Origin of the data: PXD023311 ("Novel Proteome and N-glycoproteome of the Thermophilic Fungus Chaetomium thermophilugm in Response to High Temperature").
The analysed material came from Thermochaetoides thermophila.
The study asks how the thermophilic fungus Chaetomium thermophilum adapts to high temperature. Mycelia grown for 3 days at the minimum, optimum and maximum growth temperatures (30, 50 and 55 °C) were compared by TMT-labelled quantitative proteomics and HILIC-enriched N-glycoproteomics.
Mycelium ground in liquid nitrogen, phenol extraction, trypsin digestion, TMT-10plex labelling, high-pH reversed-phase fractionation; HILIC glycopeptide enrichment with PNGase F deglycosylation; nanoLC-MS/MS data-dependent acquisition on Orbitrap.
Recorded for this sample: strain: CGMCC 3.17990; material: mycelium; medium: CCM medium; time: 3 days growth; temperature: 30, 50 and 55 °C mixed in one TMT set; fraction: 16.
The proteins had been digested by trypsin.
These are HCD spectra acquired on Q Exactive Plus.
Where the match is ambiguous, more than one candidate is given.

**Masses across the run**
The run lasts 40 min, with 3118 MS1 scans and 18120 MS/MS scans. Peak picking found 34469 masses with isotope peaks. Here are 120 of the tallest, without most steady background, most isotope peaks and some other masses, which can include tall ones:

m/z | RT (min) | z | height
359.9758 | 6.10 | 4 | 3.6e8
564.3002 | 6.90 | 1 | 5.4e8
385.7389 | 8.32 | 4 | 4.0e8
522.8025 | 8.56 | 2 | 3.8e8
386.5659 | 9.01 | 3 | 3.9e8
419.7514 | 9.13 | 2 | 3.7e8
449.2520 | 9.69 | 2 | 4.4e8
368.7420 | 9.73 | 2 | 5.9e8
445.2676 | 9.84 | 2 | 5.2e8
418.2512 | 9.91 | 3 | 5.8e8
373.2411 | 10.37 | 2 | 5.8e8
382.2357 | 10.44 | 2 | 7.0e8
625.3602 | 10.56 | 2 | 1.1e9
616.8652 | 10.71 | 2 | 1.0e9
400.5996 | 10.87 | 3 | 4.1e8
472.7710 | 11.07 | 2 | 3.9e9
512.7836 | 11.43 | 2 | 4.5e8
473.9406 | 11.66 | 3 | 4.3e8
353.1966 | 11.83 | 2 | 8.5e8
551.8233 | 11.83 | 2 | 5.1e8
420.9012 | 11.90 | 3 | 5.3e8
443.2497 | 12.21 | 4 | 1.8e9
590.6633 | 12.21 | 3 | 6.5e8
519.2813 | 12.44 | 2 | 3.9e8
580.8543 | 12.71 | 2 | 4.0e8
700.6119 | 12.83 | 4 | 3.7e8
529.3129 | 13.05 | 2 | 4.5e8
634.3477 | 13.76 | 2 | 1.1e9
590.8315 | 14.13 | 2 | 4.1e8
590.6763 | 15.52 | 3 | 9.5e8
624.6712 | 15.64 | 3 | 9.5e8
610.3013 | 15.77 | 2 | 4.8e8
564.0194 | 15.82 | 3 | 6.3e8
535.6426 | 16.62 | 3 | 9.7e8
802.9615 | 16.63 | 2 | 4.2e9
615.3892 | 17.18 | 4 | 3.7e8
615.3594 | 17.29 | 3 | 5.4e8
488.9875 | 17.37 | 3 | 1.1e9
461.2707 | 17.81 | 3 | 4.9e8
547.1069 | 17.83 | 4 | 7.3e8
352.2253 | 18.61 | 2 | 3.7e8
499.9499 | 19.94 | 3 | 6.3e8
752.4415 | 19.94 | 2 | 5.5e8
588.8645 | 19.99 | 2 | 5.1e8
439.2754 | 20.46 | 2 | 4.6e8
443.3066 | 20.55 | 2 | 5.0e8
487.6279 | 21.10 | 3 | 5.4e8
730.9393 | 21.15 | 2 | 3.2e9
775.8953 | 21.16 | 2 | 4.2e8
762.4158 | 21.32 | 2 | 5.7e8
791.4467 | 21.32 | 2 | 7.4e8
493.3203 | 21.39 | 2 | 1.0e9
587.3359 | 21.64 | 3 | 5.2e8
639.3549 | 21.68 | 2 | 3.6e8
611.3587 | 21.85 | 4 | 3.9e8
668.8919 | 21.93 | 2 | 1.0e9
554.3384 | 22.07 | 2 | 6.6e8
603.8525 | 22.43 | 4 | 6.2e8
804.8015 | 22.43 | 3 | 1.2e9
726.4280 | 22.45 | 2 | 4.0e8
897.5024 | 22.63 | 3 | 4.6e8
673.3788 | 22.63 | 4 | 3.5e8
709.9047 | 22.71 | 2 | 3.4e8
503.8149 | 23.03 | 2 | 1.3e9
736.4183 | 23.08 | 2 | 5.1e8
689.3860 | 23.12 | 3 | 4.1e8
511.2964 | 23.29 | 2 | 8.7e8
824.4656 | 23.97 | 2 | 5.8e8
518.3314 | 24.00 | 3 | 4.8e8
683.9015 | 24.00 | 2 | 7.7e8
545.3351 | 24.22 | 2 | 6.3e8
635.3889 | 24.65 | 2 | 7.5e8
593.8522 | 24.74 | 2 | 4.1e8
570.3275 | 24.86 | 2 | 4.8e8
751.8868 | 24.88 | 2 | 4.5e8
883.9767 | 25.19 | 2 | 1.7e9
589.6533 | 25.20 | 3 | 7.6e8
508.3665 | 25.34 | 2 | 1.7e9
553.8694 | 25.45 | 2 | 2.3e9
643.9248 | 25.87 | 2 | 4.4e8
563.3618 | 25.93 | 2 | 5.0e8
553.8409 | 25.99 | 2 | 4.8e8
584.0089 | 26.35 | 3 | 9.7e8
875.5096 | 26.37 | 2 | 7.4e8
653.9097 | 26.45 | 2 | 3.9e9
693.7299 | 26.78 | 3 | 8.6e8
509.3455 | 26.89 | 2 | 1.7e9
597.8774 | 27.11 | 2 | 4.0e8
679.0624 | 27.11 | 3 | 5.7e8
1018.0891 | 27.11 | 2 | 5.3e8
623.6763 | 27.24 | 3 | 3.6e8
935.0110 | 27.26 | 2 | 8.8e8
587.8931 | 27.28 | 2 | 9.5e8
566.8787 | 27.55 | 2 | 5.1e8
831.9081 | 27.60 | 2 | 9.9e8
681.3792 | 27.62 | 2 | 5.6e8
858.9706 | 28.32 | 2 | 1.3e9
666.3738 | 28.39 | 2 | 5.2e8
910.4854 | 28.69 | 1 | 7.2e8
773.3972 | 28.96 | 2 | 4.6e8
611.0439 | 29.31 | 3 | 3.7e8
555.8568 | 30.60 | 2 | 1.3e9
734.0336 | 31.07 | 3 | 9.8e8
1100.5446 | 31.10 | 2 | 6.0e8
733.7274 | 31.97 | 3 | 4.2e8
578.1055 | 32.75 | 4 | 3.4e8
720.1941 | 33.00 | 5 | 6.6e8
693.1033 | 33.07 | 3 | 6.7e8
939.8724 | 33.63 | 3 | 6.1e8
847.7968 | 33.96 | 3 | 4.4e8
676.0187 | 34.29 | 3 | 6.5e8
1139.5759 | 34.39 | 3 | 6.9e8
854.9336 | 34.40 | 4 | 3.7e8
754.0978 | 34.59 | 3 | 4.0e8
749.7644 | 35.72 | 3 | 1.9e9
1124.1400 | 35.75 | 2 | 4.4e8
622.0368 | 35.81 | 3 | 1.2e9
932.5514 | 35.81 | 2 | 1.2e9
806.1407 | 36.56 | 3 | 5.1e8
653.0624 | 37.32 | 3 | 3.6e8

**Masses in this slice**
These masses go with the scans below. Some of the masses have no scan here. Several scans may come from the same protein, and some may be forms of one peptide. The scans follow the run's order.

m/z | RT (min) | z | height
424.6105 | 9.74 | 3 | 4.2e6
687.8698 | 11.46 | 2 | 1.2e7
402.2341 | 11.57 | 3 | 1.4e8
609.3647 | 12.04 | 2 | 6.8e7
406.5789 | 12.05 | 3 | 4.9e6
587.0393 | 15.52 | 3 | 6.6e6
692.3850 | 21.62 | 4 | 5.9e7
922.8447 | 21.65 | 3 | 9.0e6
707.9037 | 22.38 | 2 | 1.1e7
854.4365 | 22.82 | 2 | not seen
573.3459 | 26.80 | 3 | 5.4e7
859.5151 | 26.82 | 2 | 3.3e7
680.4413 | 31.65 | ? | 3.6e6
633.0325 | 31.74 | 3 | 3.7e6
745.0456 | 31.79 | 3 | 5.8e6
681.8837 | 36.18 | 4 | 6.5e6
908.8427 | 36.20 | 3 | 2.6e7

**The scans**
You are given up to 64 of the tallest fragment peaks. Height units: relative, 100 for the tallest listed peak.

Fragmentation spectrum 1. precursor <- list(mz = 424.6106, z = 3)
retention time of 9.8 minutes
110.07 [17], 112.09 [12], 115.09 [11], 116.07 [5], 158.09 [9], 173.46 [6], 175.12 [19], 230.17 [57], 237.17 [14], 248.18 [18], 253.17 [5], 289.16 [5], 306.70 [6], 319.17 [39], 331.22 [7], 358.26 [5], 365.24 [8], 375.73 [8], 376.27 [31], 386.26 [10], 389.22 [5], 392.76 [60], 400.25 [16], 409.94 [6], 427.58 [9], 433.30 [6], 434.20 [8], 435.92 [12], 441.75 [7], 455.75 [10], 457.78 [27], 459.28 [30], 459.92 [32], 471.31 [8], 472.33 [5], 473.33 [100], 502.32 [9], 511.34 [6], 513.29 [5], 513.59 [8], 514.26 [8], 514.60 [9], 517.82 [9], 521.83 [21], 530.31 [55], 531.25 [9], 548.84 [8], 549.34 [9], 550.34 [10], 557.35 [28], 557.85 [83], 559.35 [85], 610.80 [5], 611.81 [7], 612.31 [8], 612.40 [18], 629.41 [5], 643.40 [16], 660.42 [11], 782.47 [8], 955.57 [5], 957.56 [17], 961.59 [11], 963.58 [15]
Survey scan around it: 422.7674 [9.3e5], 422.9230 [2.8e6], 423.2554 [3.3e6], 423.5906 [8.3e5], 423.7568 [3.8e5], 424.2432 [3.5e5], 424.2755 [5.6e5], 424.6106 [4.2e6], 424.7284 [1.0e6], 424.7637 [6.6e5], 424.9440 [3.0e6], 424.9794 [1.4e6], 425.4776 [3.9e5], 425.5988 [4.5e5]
Fragment annotation: 376.27 is y1 +K(+229.16) | 473.33 is y2 +P | 237.17 is y2++ | 471.31 is y6++ | 331.22 is b1 +(+229.16)-T | 459.28 is b2 +Q | 530.31 is b3 +A | 643.40 is b4 +L | 400.25 is b5++ +R | 358.26 is y1-H2O | 612.40 is y3-NH3 | 306.70 is y3-NH3++ | 513.29 is b3-NH3 | 782.47 is b5-NH3 | 502.32 is a3 | 112.09 is imm. R-NH3 | 230.17 is whole tag
Peptide call: (+229.16)-TQALRPK(+229.16) - 0.99
From: DnaJ homologue subfamily C member 28 conserved domain-containing protein (CTHT_0001110, G0RYZ4, Chaetomium thermophilum)

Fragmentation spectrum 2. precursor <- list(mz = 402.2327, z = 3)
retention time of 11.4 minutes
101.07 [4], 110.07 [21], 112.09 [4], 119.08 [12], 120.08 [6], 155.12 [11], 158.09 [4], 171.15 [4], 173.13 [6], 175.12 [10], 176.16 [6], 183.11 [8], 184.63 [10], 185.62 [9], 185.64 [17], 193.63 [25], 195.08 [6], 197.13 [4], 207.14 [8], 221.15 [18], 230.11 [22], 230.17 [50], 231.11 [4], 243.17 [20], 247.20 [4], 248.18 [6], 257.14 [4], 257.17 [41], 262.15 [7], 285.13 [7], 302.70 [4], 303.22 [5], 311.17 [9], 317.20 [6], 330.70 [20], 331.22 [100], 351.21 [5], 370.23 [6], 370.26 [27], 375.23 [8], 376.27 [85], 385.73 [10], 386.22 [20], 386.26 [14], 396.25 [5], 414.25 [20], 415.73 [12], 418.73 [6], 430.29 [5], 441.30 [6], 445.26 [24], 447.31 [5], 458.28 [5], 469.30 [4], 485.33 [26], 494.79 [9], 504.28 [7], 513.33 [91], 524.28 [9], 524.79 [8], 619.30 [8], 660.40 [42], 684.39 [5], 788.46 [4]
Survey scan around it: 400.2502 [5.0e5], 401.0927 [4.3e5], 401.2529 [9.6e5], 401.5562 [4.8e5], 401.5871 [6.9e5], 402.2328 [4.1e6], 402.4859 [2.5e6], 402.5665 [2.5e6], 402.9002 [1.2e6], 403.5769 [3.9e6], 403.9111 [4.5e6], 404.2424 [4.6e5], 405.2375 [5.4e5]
Fragment annotation: 175.12 is y1 +R | 262.15 is y2 +S | 375.23 is y3 +I | 504.28 is y4 +E | 619.30 is y5 +D | 317.20 is b1 +(+229.16)-S | 430.29 is b2 +L | 351.21 is b4++ +RD | 415.73 is b5++ +E | 158.09 is y1-NH3 | 684.39 is b4-NH3 | 112.09 is imm. R-NH3 | 230.17 is whole tag
Peptide call: (+229.16)-SLRDEISR - 0.90
From: Uncharacterized protein (CTHT_0005740, G0RY80, Chaetomium thermophilum)

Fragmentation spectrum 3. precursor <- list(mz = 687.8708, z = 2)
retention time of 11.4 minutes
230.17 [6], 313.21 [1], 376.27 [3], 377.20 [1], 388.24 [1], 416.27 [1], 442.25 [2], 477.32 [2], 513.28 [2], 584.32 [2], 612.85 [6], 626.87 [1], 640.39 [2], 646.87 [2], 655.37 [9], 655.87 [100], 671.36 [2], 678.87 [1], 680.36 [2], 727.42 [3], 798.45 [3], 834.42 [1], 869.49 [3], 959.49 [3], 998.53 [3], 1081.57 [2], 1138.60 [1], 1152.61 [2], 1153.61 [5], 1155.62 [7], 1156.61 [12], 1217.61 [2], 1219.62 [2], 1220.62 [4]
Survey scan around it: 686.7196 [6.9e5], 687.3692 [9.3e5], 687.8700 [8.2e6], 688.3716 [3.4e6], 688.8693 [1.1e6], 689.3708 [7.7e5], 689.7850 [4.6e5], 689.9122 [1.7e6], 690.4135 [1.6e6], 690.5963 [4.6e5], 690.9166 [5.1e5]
Fragment annotation: 376.27 is y1 +K(+229.16) | 477.32 is y2 +T | 640.39 is y3 +Y | 727.42 is y4 +S | 798.45 is y5 +A | 869.49 is y6 +A | 998.53 is y7 +E | 377.20 is b1 +(+229.16)-M(+15.99) | 442.25 is b2-CH4SO | 513.28 is b3-CH4SO | 584.32 is b4-CH4SO | 671.36 is b5-CH4SO | 834.42 is b6-CH4SO | 655.87 is precursor-CH4SO++ | 678.87 is precursor-H2O++ | 230.17 is whole tag
Peptide call: (+229.16)-M(+15.99)EAASYTK(+229.16) - 0.90
From: Enolase-phosphatase E1 (UTR4, G0S509, Chaetomium thermophilum)

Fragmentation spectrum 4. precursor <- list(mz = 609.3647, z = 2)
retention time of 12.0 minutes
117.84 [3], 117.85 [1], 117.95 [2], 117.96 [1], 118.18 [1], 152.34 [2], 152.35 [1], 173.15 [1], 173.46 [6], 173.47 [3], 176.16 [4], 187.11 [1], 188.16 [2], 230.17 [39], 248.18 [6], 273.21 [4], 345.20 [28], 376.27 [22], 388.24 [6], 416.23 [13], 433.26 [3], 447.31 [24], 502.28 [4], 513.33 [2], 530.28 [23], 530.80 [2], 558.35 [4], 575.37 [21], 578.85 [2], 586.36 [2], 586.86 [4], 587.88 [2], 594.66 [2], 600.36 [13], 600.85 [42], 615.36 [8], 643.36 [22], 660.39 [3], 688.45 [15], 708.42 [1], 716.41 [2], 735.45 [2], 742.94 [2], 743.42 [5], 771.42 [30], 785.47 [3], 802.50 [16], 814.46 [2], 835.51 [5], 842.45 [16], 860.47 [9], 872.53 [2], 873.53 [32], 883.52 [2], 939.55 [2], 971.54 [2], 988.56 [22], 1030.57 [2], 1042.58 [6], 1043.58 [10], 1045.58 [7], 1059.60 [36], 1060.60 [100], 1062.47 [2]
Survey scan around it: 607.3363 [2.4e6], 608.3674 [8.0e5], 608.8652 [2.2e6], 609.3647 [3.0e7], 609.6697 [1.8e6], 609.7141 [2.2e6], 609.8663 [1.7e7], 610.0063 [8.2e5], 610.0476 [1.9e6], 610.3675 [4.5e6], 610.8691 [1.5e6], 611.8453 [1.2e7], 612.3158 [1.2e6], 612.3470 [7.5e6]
Fragment annotation: 376.27 is y1 +K(+229.16) | 447.31 is y2 +A | 575.37 is y3 +Q | 688.45 is y4 +L | 802.50 is y5 +N | 873.53 is y6 +A | 345.20 is b1 +(+229.16)-D | 416.23 is b2 +A | 530.28 is b3 +N | 643.36 is b4 +L | 771.42 is b5 +Q | 842.45 is b6 +A | 558.35 is y3-NH3 | 785.47 is y5-NH3 | 388.24 is a2 | 502.28 is a3 | 615.36 is a4 | 743.42 is a5 | 814.46 is a6 | 600.36 is precursor-H2O++ | 600.85 is precursor-NH3++ | 230.17 is whole tag
Peptide call: (+229.16)-DANLQAK(+229.16) - 0.99
From: Iron-sulfur cluster biogenesis chaperone, mitochondrial (CTHT_0033740, G0S5V3, Chaetomium thermophilum)

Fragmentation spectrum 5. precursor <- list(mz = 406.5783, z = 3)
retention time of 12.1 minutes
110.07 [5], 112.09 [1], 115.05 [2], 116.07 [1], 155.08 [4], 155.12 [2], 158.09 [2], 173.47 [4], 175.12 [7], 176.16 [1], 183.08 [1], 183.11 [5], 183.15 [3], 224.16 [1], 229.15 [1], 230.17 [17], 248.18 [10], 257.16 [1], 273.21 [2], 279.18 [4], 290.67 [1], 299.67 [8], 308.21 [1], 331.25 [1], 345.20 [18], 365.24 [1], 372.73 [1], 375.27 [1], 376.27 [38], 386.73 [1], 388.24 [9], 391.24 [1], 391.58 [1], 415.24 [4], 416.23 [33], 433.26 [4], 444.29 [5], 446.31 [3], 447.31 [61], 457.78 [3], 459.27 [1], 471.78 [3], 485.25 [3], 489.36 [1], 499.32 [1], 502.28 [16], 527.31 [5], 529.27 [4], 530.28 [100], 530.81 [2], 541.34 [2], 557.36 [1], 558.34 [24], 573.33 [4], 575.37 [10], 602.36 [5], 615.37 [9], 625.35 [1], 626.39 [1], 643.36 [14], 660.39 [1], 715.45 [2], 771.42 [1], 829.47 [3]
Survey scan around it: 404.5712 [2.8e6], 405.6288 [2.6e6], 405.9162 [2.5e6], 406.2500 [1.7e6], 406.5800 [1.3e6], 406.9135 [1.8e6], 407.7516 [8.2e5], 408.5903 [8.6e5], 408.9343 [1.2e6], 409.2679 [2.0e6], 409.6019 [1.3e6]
The same neutral mass as scan 4, at another charge and at about the same time. Shared peaks include scan 4's b1, b2, b3, b4, b5, y1, y2 and y3.
Fragment annotation: 376.27 is y1 +K(+229.16) | 447.31 is y2 +A | 224.16 is y2++ | 575.37 is y3 +Q | 345.20 is b1 +(+229.16)-D | 416.23 is b2 +A | 530.28 is b3 +N | 643.36 is b4 +L | 771.42 is b5 +Q | 557.36 is y3-H2O | 558.34 is y3-NH3 | 625.35 is b4-H2O | 388.24 is a2 | 502.28 is a3 | 615.37 is a4 | 230.17 is whole tag
Peptide call: (+229.16)-DANLQAK(+229.16) - 0.99
From: Iron-sulfur cluster biogenesis chaperone, mitochondrial (CTHT_0033740, G0S5V3, Chaetomium thermophilum)

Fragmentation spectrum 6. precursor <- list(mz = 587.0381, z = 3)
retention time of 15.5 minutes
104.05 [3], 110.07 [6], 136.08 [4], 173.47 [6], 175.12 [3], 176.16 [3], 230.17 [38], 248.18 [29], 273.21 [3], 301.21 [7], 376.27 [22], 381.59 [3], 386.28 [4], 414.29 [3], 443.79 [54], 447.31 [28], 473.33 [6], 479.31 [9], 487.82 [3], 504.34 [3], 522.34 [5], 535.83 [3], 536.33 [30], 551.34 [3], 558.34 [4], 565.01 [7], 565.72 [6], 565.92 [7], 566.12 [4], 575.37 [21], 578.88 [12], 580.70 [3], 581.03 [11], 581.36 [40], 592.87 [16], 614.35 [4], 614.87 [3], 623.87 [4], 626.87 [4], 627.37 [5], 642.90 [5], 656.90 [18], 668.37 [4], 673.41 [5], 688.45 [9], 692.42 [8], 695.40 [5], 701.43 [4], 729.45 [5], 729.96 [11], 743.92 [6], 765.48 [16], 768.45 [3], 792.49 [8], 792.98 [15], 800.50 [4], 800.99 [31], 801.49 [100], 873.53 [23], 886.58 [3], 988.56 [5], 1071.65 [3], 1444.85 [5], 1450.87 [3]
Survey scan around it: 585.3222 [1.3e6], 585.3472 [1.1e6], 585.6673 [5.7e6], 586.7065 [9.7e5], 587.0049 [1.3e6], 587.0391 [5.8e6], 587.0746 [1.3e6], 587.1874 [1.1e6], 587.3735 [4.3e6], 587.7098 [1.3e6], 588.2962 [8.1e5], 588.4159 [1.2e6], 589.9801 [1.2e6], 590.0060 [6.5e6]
Relative to scan 4, this peptide measures about 541.38 Da heavier. Recurring here: that scan's y1, y2, y3, y4 and y6. Shifted by that mass: scan 4's b1 to 886.58 (b4 here), b3 to 1071.65 (b6 here).
Fragment annotation: 376.27 is y1 +K(+229.16) | 447.31 is y2 +A | 575.37 is y3 +Q | 688.45 is y4 +L | 873.53 is y6 +AN | 988.56 is y7 +D | 673.41 is y8++ +K(+229.16) | 729.96 is y9++ +L | 301.21 is b1 +(+229.16)-A | 414.29 is b2 +L | 386.28 is b3++ +K(+229.16) | 886.58 is b4 +D | 443.79 is b4++ | 479.31 is b5++ +A | 1071.65 is b6 +N | 536.33 is b6++ | 592.87 is b7++ +L | 656.90 is b8++ +Q | 692.42 is b9++ +A | 558.34 is y3-NH3 | 273.21 is a1 | 581.03 is precursor-H2O+++ | 581.36 is precursor-NH3+++ | 230.17 is whole tag
Peptide call: (+229.16)-ALK(+229.16)DANLQAK(+229.16) - 0.99
From: Iron-sulfur cluster biogenesis chaperone, mitochondrial (CTHT_0033740, G0S5V3, Chaetomium thermophilum)

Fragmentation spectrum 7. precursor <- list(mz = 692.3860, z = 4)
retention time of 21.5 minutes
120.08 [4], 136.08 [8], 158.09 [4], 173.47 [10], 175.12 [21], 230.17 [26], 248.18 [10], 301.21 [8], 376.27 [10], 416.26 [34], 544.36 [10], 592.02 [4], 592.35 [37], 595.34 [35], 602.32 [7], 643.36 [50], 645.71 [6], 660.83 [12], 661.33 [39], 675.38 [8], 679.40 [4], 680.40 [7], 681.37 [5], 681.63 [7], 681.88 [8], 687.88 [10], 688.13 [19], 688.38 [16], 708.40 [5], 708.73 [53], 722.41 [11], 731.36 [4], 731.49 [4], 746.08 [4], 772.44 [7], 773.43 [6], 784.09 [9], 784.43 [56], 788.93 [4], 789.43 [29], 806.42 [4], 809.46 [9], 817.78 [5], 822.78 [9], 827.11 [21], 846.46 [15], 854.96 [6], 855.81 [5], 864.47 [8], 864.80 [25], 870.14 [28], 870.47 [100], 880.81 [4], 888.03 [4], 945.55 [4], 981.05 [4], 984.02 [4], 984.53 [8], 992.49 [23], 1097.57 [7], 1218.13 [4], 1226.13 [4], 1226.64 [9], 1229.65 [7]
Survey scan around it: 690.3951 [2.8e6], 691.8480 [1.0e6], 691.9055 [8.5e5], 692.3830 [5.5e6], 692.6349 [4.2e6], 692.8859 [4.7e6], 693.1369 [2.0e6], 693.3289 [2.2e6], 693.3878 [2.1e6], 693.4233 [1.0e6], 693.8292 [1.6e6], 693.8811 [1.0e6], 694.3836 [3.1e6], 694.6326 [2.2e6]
Fragment annotation: 175.12 is y1 +R | 416.26 is y3 +QI | 602.32 is y5 +AD | 731.36 is y6 +E | 595.34 is y8++ +K(+229.16)T | 888.03 is y11++ +K(+229.16)LD | 592.35 is y11+++ | 945.55 is y12++ +D | 981.05 is y13++ +A | 708.73 is y14+++ +Y | 822.78 is y17+++ +LND | 301.21 is b1 +(+229.16)-A | 643.36 is b4 +LND | 806.42 is b5 +Y | 992.49 is b7 +AD | 675.38 is b8++ +K(+229.16) | 789.43 is b10++ +LD | 645.71 is b11+++ +K(+229.16) | 679.40 is b12+++ +T | 722.41 is b13+++ +E | 746.08 is b14+++ +A | 784.43 is b15+++ +D | 827.11 is b16+++ +Q | 864.80 is b17+++ +I | 158.09 is y1-NH3 | 687.88 is precursor-H2O++++ | 688.13 is precursor-NH3++++ | 136.08 is imm. Y | 230.17 is whole tag | 688.38 is precursor-NH3++++ 13C
Peptide call: (+229.16)-ALNDYADK(+229.16)LDK(+229.16)TEADQIR - 0.99
From: Iron-sulfur cluster biogenesis chaperone, mitochondrial (CTHT_0033740, G0S5V3, Chaetomium thermophilum)

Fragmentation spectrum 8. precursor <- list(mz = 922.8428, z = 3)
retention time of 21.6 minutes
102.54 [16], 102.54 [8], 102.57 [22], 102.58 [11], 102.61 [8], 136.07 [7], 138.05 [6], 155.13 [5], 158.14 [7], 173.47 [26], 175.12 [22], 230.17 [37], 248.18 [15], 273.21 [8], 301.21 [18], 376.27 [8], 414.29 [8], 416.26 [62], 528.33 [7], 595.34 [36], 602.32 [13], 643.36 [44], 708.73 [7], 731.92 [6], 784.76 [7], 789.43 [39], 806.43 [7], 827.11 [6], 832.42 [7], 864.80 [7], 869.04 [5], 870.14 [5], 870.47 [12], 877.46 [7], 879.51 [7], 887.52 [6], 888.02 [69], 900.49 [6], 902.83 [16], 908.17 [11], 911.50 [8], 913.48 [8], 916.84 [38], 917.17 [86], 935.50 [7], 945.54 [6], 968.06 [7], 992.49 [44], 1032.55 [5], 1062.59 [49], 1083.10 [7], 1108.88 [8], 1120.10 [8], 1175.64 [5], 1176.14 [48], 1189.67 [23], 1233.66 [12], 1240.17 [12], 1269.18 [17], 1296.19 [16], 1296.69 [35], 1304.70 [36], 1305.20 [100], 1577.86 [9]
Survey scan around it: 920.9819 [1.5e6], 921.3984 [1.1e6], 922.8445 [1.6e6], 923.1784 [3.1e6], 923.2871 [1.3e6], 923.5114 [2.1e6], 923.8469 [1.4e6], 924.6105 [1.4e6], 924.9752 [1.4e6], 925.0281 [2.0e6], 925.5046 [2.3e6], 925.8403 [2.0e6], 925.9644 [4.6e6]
Same neutral mass as scan 7, at another charge and at about the same time. Shared peaks include that scan's b7, b10++, y1, y3, y5, y8++, y11++ and y12++.
Fragment annotation: 175.12 is y1 +R | 416.26 is y3 +QI | 602.32 is y5 +AD | 832.42 is y7 +TE | 1189.67 is y8 +K(+229.16) | 595.34 is y8++ | 1304.70 is y9 +D | 888.02 is y11++ +K(+229.16)L | 945.54 is y12++ +D | 1062.59 is y14++ +YA | 1120.10 is y15++ +D | 1233.66 is y17++ +LN | 301.21 is b1 +(+229.16)-A | 414.29 is b2 +L | 528.33 is b3 +N | 643.36 is b4 +D | 806.43 is b5 +Y | 877.46 is b6 +A | 992.49 is b7 +D | 731.92 is b9++ +K(+229.16)L | 1577.86 is b10 +D | 789.43 is b10++ | 968.06 is b11++ +K(+229.16) | 1083.10 is b13++ +TE | 1176.14 is b15++ +AD | 1240.17 is b16++ +Q | 879.51 is y11-NH3++ | 273.21 is a1 | 916.84 is precursor-H2O+++ | 917.17 is precursor-NH3+++ | 136.07 is imm. Y | 230.17 is whole tag
Peptide call: (+229.16)-ALNDYADK(+229.16)LDK(+229.16)TEADQIR - 0.99
From: Iron-sulfur cluster biogenesis chaperone, mitochondrial (CTHT_0033740, G0S5V3, Chaetomium thermophilum)

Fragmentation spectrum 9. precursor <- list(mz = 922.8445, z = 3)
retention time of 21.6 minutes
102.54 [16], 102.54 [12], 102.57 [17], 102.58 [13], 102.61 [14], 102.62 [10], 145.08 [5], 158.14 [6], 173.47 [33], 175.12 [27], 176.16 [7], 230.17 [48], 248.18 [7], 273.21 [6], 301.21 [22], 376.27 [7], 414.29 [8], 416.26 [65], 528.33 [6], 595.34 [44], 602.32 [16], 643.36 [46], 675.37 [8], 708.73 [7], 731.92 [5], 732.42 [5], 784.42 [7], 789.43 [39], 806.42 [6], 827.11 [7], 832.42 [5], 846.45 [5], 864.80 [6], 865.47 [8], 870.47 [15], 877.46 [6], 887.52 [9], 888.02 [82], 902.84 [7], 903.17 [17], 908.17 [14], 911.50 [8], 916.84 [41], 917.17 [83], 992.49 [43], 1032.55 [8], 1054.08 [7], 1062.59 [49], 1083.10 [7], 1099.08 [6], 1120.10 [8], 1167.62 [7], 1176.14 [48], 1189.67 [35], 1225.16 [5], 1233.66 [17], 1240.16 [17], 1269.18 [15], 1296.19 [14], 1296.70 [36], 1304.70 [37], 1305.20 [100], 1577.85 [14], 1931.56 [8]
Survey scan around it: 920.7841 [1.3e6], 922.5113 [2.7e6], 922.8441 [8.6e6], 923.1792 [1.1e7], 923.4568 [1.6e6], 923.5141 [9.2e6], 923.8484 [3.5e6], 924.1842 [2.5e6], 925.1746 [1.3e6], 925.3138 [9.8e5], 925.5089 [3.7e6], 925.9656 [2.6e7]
The same neutral mass as scan 7, at another charge and at about the same time. Shared peaks include scan 7's b7, b8++, b10++, y1, y3, y5, y8++ and y11++.
Fragment annotation: 175.12 is y1 +R | 416.26 is y3 +QI | 602.32 is y5 +AD | 832.42 is y7 +TE | 1189.67 is y8 +K(+229.16) | 595.34 is y8++ | 1304.70 is y9 +D | 888.02 is y11++ +K(+229.16)L | 1062.59 is y14++ +YAD | 1120.10 is y15++ +D | 1233.66 is y17++ +LN | 301.21 is b1 +(+229.16)-A | 414.29 is b2 +L | 528.33 is b3 +N | 643.36 is b4 +D | 806.42 is b5 +Y | 877.46 is b6 +A | 992.49 is b7 +D | 675.37 is b8++ +K(+229.16) | 731.92 is b9++ +L | 1577.85 is b10 +D | 789.43 is b10++ | 1083.10 is b13++ +K(+229.16)TE | 1176.14 is b15++ +AD | 1240.16 is b16++ +Q | 1296.70 is b17++ +I | 1054.08 is y14-NH3++ | 1225.16 is y17-NH3++ | 1167.62 is b15-NH3++ | 273.21 is a1 | 916.84 is precursor-H2O+++ | 917.17 is precursor-NH3+++ | 230.17 is whole tag | 732.42 is b9++ 13C
Peptide call: (+229.16)-ALNDYADK(+229.16)LDK(+229.16)TEADQIR - 0.99
From: Iron-sulfur cluster biogenesis chaperone, mitochondrial (CTHT_0033740, G0S5V3, Chaetomium thermophilum)

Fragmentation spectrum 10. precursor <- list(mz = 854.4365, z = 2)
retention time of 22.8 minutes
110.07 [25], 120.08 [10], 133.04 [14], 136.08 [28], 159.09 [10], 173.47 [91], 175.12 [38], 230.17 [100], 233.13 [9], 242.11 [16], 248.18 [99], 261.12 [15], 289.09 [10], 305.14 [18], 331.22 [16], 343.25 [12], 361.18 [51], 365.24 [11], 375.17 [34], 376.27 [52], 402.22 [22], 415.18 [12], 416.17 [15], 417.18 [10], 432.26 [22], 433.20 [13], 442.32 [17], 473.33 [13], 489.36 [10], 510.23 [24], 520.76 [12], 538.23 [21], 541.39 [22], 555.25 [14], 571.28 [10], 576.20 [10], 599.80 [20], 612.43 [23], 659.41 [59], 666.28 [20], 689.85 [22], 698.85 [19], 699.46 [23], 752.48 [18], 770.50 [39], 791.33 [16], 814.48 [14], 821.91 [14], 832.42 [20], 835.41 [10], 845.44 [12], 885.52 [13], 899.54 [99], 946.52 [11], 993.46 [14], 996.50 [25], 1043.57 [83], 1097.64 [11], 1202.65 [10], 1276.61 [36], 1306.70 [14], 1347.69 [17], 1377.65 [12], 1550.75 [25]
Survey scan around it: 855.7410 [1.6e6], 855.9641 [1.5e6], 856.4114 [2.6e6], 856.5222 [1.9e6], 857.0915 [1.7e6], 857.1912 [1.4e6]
Fragment annotation: 175.12 is y1 +R | 361.18 is y3 +GE | 993.46 is y9 | 1276.61 is y12 +PSV | 331.22 is b1 +(+229.16)-T | 432.26 is b2 +T | 814.48 is b6 | 885.52 is b7 +A | 1347.69 is b11 | 845.44 is precursor-H2O++ | 120.08 is imm. F | 230.17 is whole tag
Peptide call: (+229.16)-TTPSVVAFAEDGER - 0.99
From: Iron-sulfur cluster biogenesis chaperone, mitochondrial (CTHT_0033740, G0S5V3, Chaetomium thermophilum)

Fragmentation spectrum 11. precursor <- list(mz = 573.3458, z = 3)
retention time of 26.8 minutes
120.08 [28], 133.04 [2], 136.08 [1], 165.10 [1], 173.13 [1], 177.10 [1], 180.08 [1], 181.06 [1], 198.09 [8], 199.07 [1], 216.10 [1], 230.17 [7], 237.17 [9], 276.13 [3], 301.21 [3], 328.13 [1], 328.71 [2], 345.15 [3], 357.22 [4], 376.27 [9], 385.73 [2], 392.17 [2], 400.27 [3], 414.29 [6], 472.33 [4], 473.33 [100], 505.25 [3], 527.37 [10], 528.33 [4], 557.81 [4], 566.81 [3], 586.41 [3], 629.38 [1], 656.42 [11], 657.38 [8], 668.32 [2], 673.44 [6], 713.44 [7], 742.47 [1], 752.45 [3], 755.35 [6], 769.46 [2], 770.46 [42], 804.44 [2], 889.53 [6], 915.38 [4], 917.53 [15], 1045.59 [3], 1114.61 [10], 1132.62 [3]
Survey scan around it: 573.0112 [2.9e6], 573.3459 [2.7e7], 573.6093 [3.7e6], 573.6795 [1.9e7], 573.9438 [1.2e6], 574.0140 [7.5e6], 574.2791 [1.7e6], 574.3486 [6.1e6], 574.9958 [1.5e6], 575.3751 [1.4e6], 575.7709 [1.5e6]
Fragment annotation: 376.27 is y1 +K(+229.16) | 473.33 is y2 +P | 237.17 is y2++ | 586.41 is y3 +I | 673.44 is y4 +S | 301.21 is b1 +(+229.16)-A | 414.29 is b2 +L | 527.37 is b3 +I | 656.42 is b4 +E | 713.44 is b5 +G | 770.46 is b6 +G | 917.53 is b7 +F | 1045.59 is b8 +Q | 1132.62 is b9 +S | 328.71 is y4-NH3++ | 752.45 is b6-H2O | 1114.61 is b9-H2O | 742.47 is a6 | 889.53 is a7 | 198.09 is internal-QS-H2O | 216.10 is internal-QS | 276.13 is internal-FQ | 120.08 is imm. F | 230.17 is whole tag
Peptide call: (+229.16)-ALIEGGFQSIPK(+229.16) - 0.99
From: Electron transfer flavoprotein-ubiquinone oxidoreductase (CTHT_0042730, G0SAL7, Chaetomium thermophilum)
Probable co-eluting peptide: (+229.16)-AVQEFC(+57.02)SYLC(+57.02)GR, charge 3, m/z 573.61; its peaks: 392.17 is y3 | 400.27 is b2 | 505.25 is y4 | 528.33 is b3 | 657.38 is b4 | 668.32 is y5 | 755.35 is y6 | 804.44 is b5 | 915.38 is y7

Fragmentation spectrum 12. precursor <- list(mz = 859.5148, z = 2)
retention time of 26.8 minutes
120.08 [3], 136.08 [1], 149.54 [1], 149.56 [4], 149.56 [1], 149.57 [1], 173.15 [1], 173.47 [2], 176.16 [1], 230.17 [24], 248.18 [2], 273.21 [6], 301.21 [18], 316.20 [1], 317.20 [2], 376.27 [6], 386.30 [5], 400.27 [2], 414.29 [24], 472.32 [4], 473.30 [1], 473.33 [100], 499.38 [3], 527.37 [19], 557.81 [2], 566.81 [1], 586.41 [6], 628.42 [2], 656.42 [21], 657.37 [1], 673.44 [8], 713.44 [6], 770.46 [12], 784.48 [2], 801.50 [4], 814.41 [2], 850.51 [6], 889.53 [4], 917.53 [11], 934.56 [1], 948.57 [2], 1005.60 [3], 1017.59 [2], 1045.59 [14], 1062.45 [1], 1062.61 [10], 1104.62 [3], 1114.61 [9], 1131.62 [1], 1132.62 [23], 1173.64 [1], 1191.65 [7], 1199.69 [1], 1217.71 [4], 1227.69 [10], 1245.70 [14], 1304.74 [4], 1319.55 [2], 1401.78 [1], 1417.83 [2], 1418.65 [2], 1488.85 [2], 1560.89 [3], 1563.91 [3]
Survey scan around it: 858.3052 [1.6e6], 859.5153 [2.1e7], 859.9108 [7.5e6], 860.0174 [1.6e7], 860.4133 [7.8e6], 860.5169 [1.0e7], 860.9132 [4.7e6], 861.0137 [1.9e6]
Same neutral mass as scan 11, at another charge and at about the same time. Shared peaks include scan 11's b6, b7, b8, b9, y1, y2, y3 and y4.
Fragment annotation: 376.27 is y1 +K(+229.16) | 473.33 is y2 +P | 586.41 is y3 +I | 673.44 is y4 +S | 801.50 is y5 +Q | 948.57 is y6 +F | 1005.60 is y7 +G | 1062.61 is y8 +G | 1191.65 is y9 +E | 1304.74 is y10 +I | 1417.83 is y11 +L | 301.21 is b1 +(+229.16)-A | 414.29 is b2 +L | 527.37 is b3 +I | 656.42 is b4 +E | 713.44 is b5 +G | 770.46 is b6 +G | 917.53 is b7 +F | 1045.59 is b8 +Q | 1132.62 is b9 +S | 1245.70 is b10 +I | 784.48 is y5-NH3 | 1173.64 is y9-H2O | 1114.61 is b9-H2O | 1227.69 is b10-H2O | 273.21 is a1 | 386.30 is a2 | 499.38 is a3 | 628.42 is a4 | 889.53 is a7 | 1017.59 is a8 | 1104.62 is a9 | 1217.71 is a10 | 850.51 is precursor-H2O++ | 120.08 is imm. F | 230.17 is whole tag
Peptide call: (+229.16)-ALIEGGFQSIPK(+229.16) - 0.99
From: Electron transfer flavoprotein-ubiquinone oxidoreductase (CTHT_0042730, G0SAL7, Chaetomium thermophilum)

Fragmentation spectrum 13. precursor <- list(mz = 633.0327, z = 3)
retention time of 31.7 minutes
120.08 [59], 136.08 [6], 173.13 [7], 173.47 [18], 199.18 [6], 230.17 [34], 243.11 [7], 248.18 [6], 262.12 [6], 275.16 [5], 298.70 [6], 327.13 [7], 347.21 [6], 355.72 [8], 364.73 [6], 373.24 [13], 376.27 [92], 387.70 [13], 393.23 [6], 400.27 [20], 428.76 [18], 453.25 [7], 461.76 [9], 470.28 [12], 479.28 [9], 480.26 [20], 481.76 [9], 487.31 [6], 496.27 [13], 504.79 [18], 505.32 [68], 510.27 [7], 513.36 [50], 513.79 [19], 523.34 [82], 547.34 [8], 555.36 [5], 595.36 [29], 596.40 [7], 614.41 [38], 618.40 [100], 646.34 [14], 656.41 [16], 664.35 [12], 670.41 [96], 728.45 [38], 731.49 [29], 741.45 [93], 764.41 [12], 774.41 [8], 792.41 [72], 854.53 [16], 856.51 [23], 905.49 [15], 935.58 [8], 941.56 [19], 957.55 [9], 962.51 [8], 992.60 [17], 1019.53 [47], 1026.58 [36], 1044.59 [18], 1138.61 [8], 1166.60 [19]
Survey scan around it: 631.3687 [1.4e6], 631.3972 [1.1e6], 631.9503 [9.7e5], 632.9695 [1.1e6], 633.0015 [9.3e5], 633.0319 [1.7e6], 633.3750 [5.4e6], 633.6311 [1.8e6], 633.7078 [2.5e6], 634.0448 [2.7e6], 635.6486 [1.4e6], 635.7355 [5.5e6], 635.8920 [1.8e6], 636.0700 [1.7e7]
Fragment annotation: 376.27 is y1 +K(+229.16) | 505.32 is y2 +Q(+0.98) | 618.40 is y3 +L | 731.49 is y4 +I | 935.58 is y6 +GF | 992.60 is y7 +G | 393.23 is b1 +(+229.16)-Y | 480.26 is b2 +S | 664.35 is b4 +PS | 792.41 is b5 +Q | 905.49 is b6 +I | 962.51 is b7 +G | 1019.53 is b8 +G | 1166.60 is b9 +F | 487.31 is y2-H2O | 646.34 is b4-H2O | 764.41 is a5 | 1138.61 is a9 | 262.12 is internal-GGF | 120.08 is imm. F | 136.08 is imm. Y | 230.17 is whole tag
Peptide call: (+229.16)-YSPSQIGGFILQ(+0.98)K(+229.16) - 0.99
From: Iron-sulfur cluster biogenesis chaperone, mitochondrial (CTHT_0033740, G0S5V3, Chaetomium thermophilum)

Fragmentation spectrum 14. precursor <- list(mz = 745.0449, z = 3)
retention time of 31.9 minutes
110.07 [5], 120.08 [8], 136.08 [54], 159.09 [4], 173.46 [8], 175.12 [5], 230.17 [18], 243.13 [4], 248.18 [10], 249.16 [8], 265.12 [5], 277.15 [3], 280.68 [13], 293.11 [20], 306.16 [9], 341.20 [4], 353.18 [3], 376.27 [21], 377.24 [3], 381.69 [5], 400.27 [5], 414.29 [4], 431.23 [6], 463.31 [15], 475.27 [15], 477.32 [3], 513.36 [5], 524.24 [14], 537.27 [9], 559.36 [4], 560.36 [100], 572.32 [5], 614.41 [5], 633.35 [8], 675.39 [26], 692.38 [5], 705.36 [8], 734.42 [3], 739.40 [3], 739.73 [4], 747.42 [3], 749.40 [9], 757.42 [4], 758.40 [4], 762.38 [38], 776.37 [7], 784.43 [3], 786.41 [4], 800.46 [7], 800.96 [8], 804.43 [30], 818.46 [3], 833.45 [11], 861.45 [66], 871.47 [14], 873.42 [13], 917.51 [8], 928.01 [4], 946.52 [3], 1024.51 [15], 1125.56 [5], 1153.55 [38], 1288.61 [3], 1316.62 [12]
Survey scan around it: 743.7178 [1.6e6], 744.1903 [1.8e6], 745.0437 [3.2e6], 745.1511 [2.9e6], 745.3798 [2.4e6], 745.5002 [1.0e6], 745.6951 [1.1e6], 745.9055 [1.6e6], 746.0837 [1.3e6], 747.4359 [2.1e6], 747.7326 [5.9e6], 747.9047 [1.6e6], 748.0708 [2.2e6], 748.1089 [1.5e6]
Fragment annotation: 376.27 is y1 +K(+229.16) | 463.31 is y2 +S | 560.36 is y3 +P | 280.68 is y3++ | 675.39 is y4 +D | 804.43 is y5 +E | 917.51 is y6 +I | 377.24 is b1 +(+229.16)-F | 537.27 is b2 +C(+57.02) | 705.36 is b4 +PA | 762.38 is b5 +G | 861.45 is b6 +V | 1024.51 is b7 +Y | 1153.55 is b8 +E | 1316.62 is b9 +Y | 786.41 is y5-H2O | 833.45 is a6 | 1125.56 is a8 | 1288.61 is a9 | 243.13 is internal-IE | 249.16 is internal-YI-CO | 265.12 is internal-YE-CO | 277.15 is internal-YI | 293.11 is internal-YE | 120.08 is imm. F | 136.08 is imm. Y | 230.17 is whole tag
Peptide call: (+229.16)-FC(+57.02)PAGVYEYIEDPSK(+229.16) - 0.99
From: Electron transfer flavoprotein-ubiquinone oxidoreductase (CTHT_0042730, G0SAL7, Chaetomium thermophilum)

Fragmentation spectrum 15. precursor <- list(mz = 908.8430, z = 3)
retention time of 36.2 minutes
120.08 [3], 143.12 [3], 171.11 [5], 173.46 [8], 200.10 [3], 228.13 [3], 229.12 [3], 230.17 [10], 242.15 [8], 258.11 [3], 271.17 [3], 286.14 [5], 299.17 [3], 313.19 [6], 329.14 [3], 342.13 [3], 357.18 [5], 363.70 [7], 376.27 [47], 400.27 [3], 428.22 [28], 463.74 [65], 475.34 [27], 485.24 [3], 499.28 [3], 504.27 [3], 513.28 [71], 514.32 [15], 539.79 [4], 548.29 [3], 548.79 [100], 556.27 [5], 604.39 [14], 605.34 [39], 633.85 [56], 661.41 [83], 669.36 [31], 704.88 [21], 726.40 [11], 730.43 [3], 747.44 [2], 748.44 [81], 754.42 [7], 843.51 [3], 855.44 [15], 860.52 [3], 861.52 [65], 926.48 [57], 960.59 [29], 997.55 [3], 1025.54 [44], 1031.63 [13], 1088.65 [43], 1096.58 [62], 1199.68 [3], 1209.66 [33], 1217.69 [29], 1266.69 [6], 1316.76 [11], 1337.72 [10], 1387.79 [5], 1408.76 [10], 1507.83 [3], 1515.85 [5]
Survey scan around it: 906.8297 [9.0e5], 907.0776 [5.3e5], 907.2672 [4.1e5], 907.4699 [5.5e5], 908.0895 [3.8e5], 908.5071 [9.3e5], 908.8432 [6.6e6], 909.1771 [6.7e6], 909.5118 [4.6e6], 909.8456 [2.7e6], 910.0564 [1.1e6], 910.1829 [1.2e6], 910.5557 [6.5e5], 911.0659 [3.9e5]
Fragment annotation: 376.27 is y1 +K(+229.16) | 475.34 is y2 +V | 604.39 is y3 +E | 661.41 is y4 +G | 748.44 is y5 +S | 861.52 is y6 +L | 960.59 is y7 +V | 1031.63 is y8 +A | 1088.65 is y9 +G | 1217.69 is y10 +Q(+0.98) | 1316.76 is y11 +V | 1387.79 is y12 +A | 1515.85 is y14 +GA | 400.27 is b2 +(+229.16)-AV | 514.32 is b3 +N | 726.40 is b5 +PD | 855.44 is b6 +E | 926.48 is b7 +A | 1025.54 is b8 +V | 1096.58 is b9 +A | 1209.66 is b10 +I | 1266.69 is b11 +G | 1337.72 is b12 +A | 1408.76 is b13 +A | 1507.83 is b14 +V | 730.43 is y5-H2O | 843.51 is y6-H2O | 1199.68 is y10-H2O | 997.55 is a8 | 143.12 is internal-AV-CO | 171.11 is internal-AV | 200.10 is internal-GAA | 228.13 is internal-GAV | 229.12 is internal-VQ(+0.98) | 242.15 is internal-AVA | 258.11 is internal-Q(+0.98)GA | 286.14 is internal-VQ(+0.98)G | 299.17 is internal-GAAV | 313.19 is internal-AIGA | 342.13 is internal-PDE | 357.18 is internal-AVQ(+0.98)G | 230.17 is whole tag
Peptide call: (+229.16)-AVNPDEAVAIGAAVQ(+0.98)GAVLSGEVK(+229.16) - 0.99
From: Iron-sulfur cluster biogenesis chaperone, mitochondrial (CTHT_0033740, G0S5V3, Chaetomium thermophilum)

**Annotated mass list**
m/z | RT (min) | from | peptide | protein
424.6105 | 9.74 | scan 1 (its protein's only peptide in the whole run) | (+229.16)-TQALRPK(+229.16) | DnaJ homologue subfamily C member 28 conserved domain-containing protein (G0RYZ4) (rests on one peptide)
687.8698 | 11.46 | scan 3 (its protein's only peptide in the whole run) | (+229.16)-M(+15.99)EAASYTK(+229.16) | UTR4 (rests on one peptide)
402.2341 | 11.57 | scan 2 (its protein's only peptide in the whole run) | (+229.16)-SLRDEISR | Uncharacterized protein (G0RY80) (rests on one peptide)
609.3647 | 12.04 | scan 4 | (+229.16)-DANLQAK(+229.16) | Iron-sulfur cluster biogenesis chaperone, mitochondrial (G0S5V3)
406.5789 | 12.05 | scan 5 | (+229.16)-DANLQAK(+229.16) | Iron-sulfur cluster biogenesis chaperone, mitochondrial (G0S5V3)
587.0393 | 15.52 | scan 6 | (+229.16)-ALK(+229.16)DANLQAK(+229.16) | Iron-sulfur cluster biogenesis chaperone, mitochondrial (G0S5V3)
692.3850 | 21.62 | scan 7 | (+229.16)-ALNDYADK(+229.16)LDK(+229.16)TEADQIR | Iron-sulfur cluster biogenesis chaperone, mitochondrial (G0S5V3)
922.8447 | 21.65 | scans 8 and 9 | (+229.16)-ALNDYADK(+229.16)LDK(+229.16)TEADQIR | Iron-sulfur cluster biogenesis chaperone, mitochondrial (G0S5V3)
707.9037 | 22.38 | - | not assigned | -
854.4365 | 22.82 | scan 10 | (+229.16)-TTPSVVAFAEDGER | Iron-sulfur cluster biogenesis chaperone, mitochondrial (G0S5V3)
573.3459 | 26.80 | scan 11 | (+229.16)-ALIEGGFQSIPK(+229.16) | Electron transfer flavoprotein-ubiquinone oxidoreductase (G0SAL7)
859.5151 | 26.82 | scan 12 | (+229.16)-ALIEGGFQSIPK(+229.16) | Electron transfer flavoprotein-ubiquinone oxidoreductase (G0SAL7)
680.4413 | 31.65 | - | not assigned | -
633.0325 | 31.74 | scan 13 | (+229.16)-YSPSQIGGFILQ(+0.98)K(+229.16) | Iron-sulfur cluster biogenesis chaperone, mitochondrial (G0S5V3)
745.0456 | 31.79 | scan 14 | (+229.16)-FC(+57.02)PAGVYEYIEDPSK(+229.16) | Electron transfer flavoprotein-ubiquinone oxidoreductase (G0SAL7)
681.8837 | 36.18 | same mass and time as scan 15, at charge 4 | (+229.16)-AVNPDEAVAIGAAVQ(+0.98)GAVLSGEVK(+229.16) | Iron-sulfur cluster biogenesis chaperone, mitochondrial (G0S5V3)
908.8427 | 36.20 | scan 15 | (+229.16)-AVNPDEAVAIGAAVQ(+0.98)GAVLSGEVK(+229.16) | Iron-sulfur cluster biogenesis chaperone, mitochondrial (G0S5V3)

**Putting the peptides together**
- Scans 4, 5, 6, 7, 8, 9, 10, 13 and 15: 6 peptides of Iron-sulfur cluster biogenesis chaperone, mitochondrial (CTHT_0033740, G0S5V3, Chaetomium thermophilum). These scans cover residues 74-87, 149-161, 357-366, 398-421 and 583-600 of its 663 residues.
- Scans 11, 12 and 14: 2 peptides of Electron transfer flavoprotein-ubiquinone oxidoreductase (CTHT_0042730, G0SAL7, Chaetomium thermophilum). These scans cover residues 393-404 and 585-599 of its 643 residues.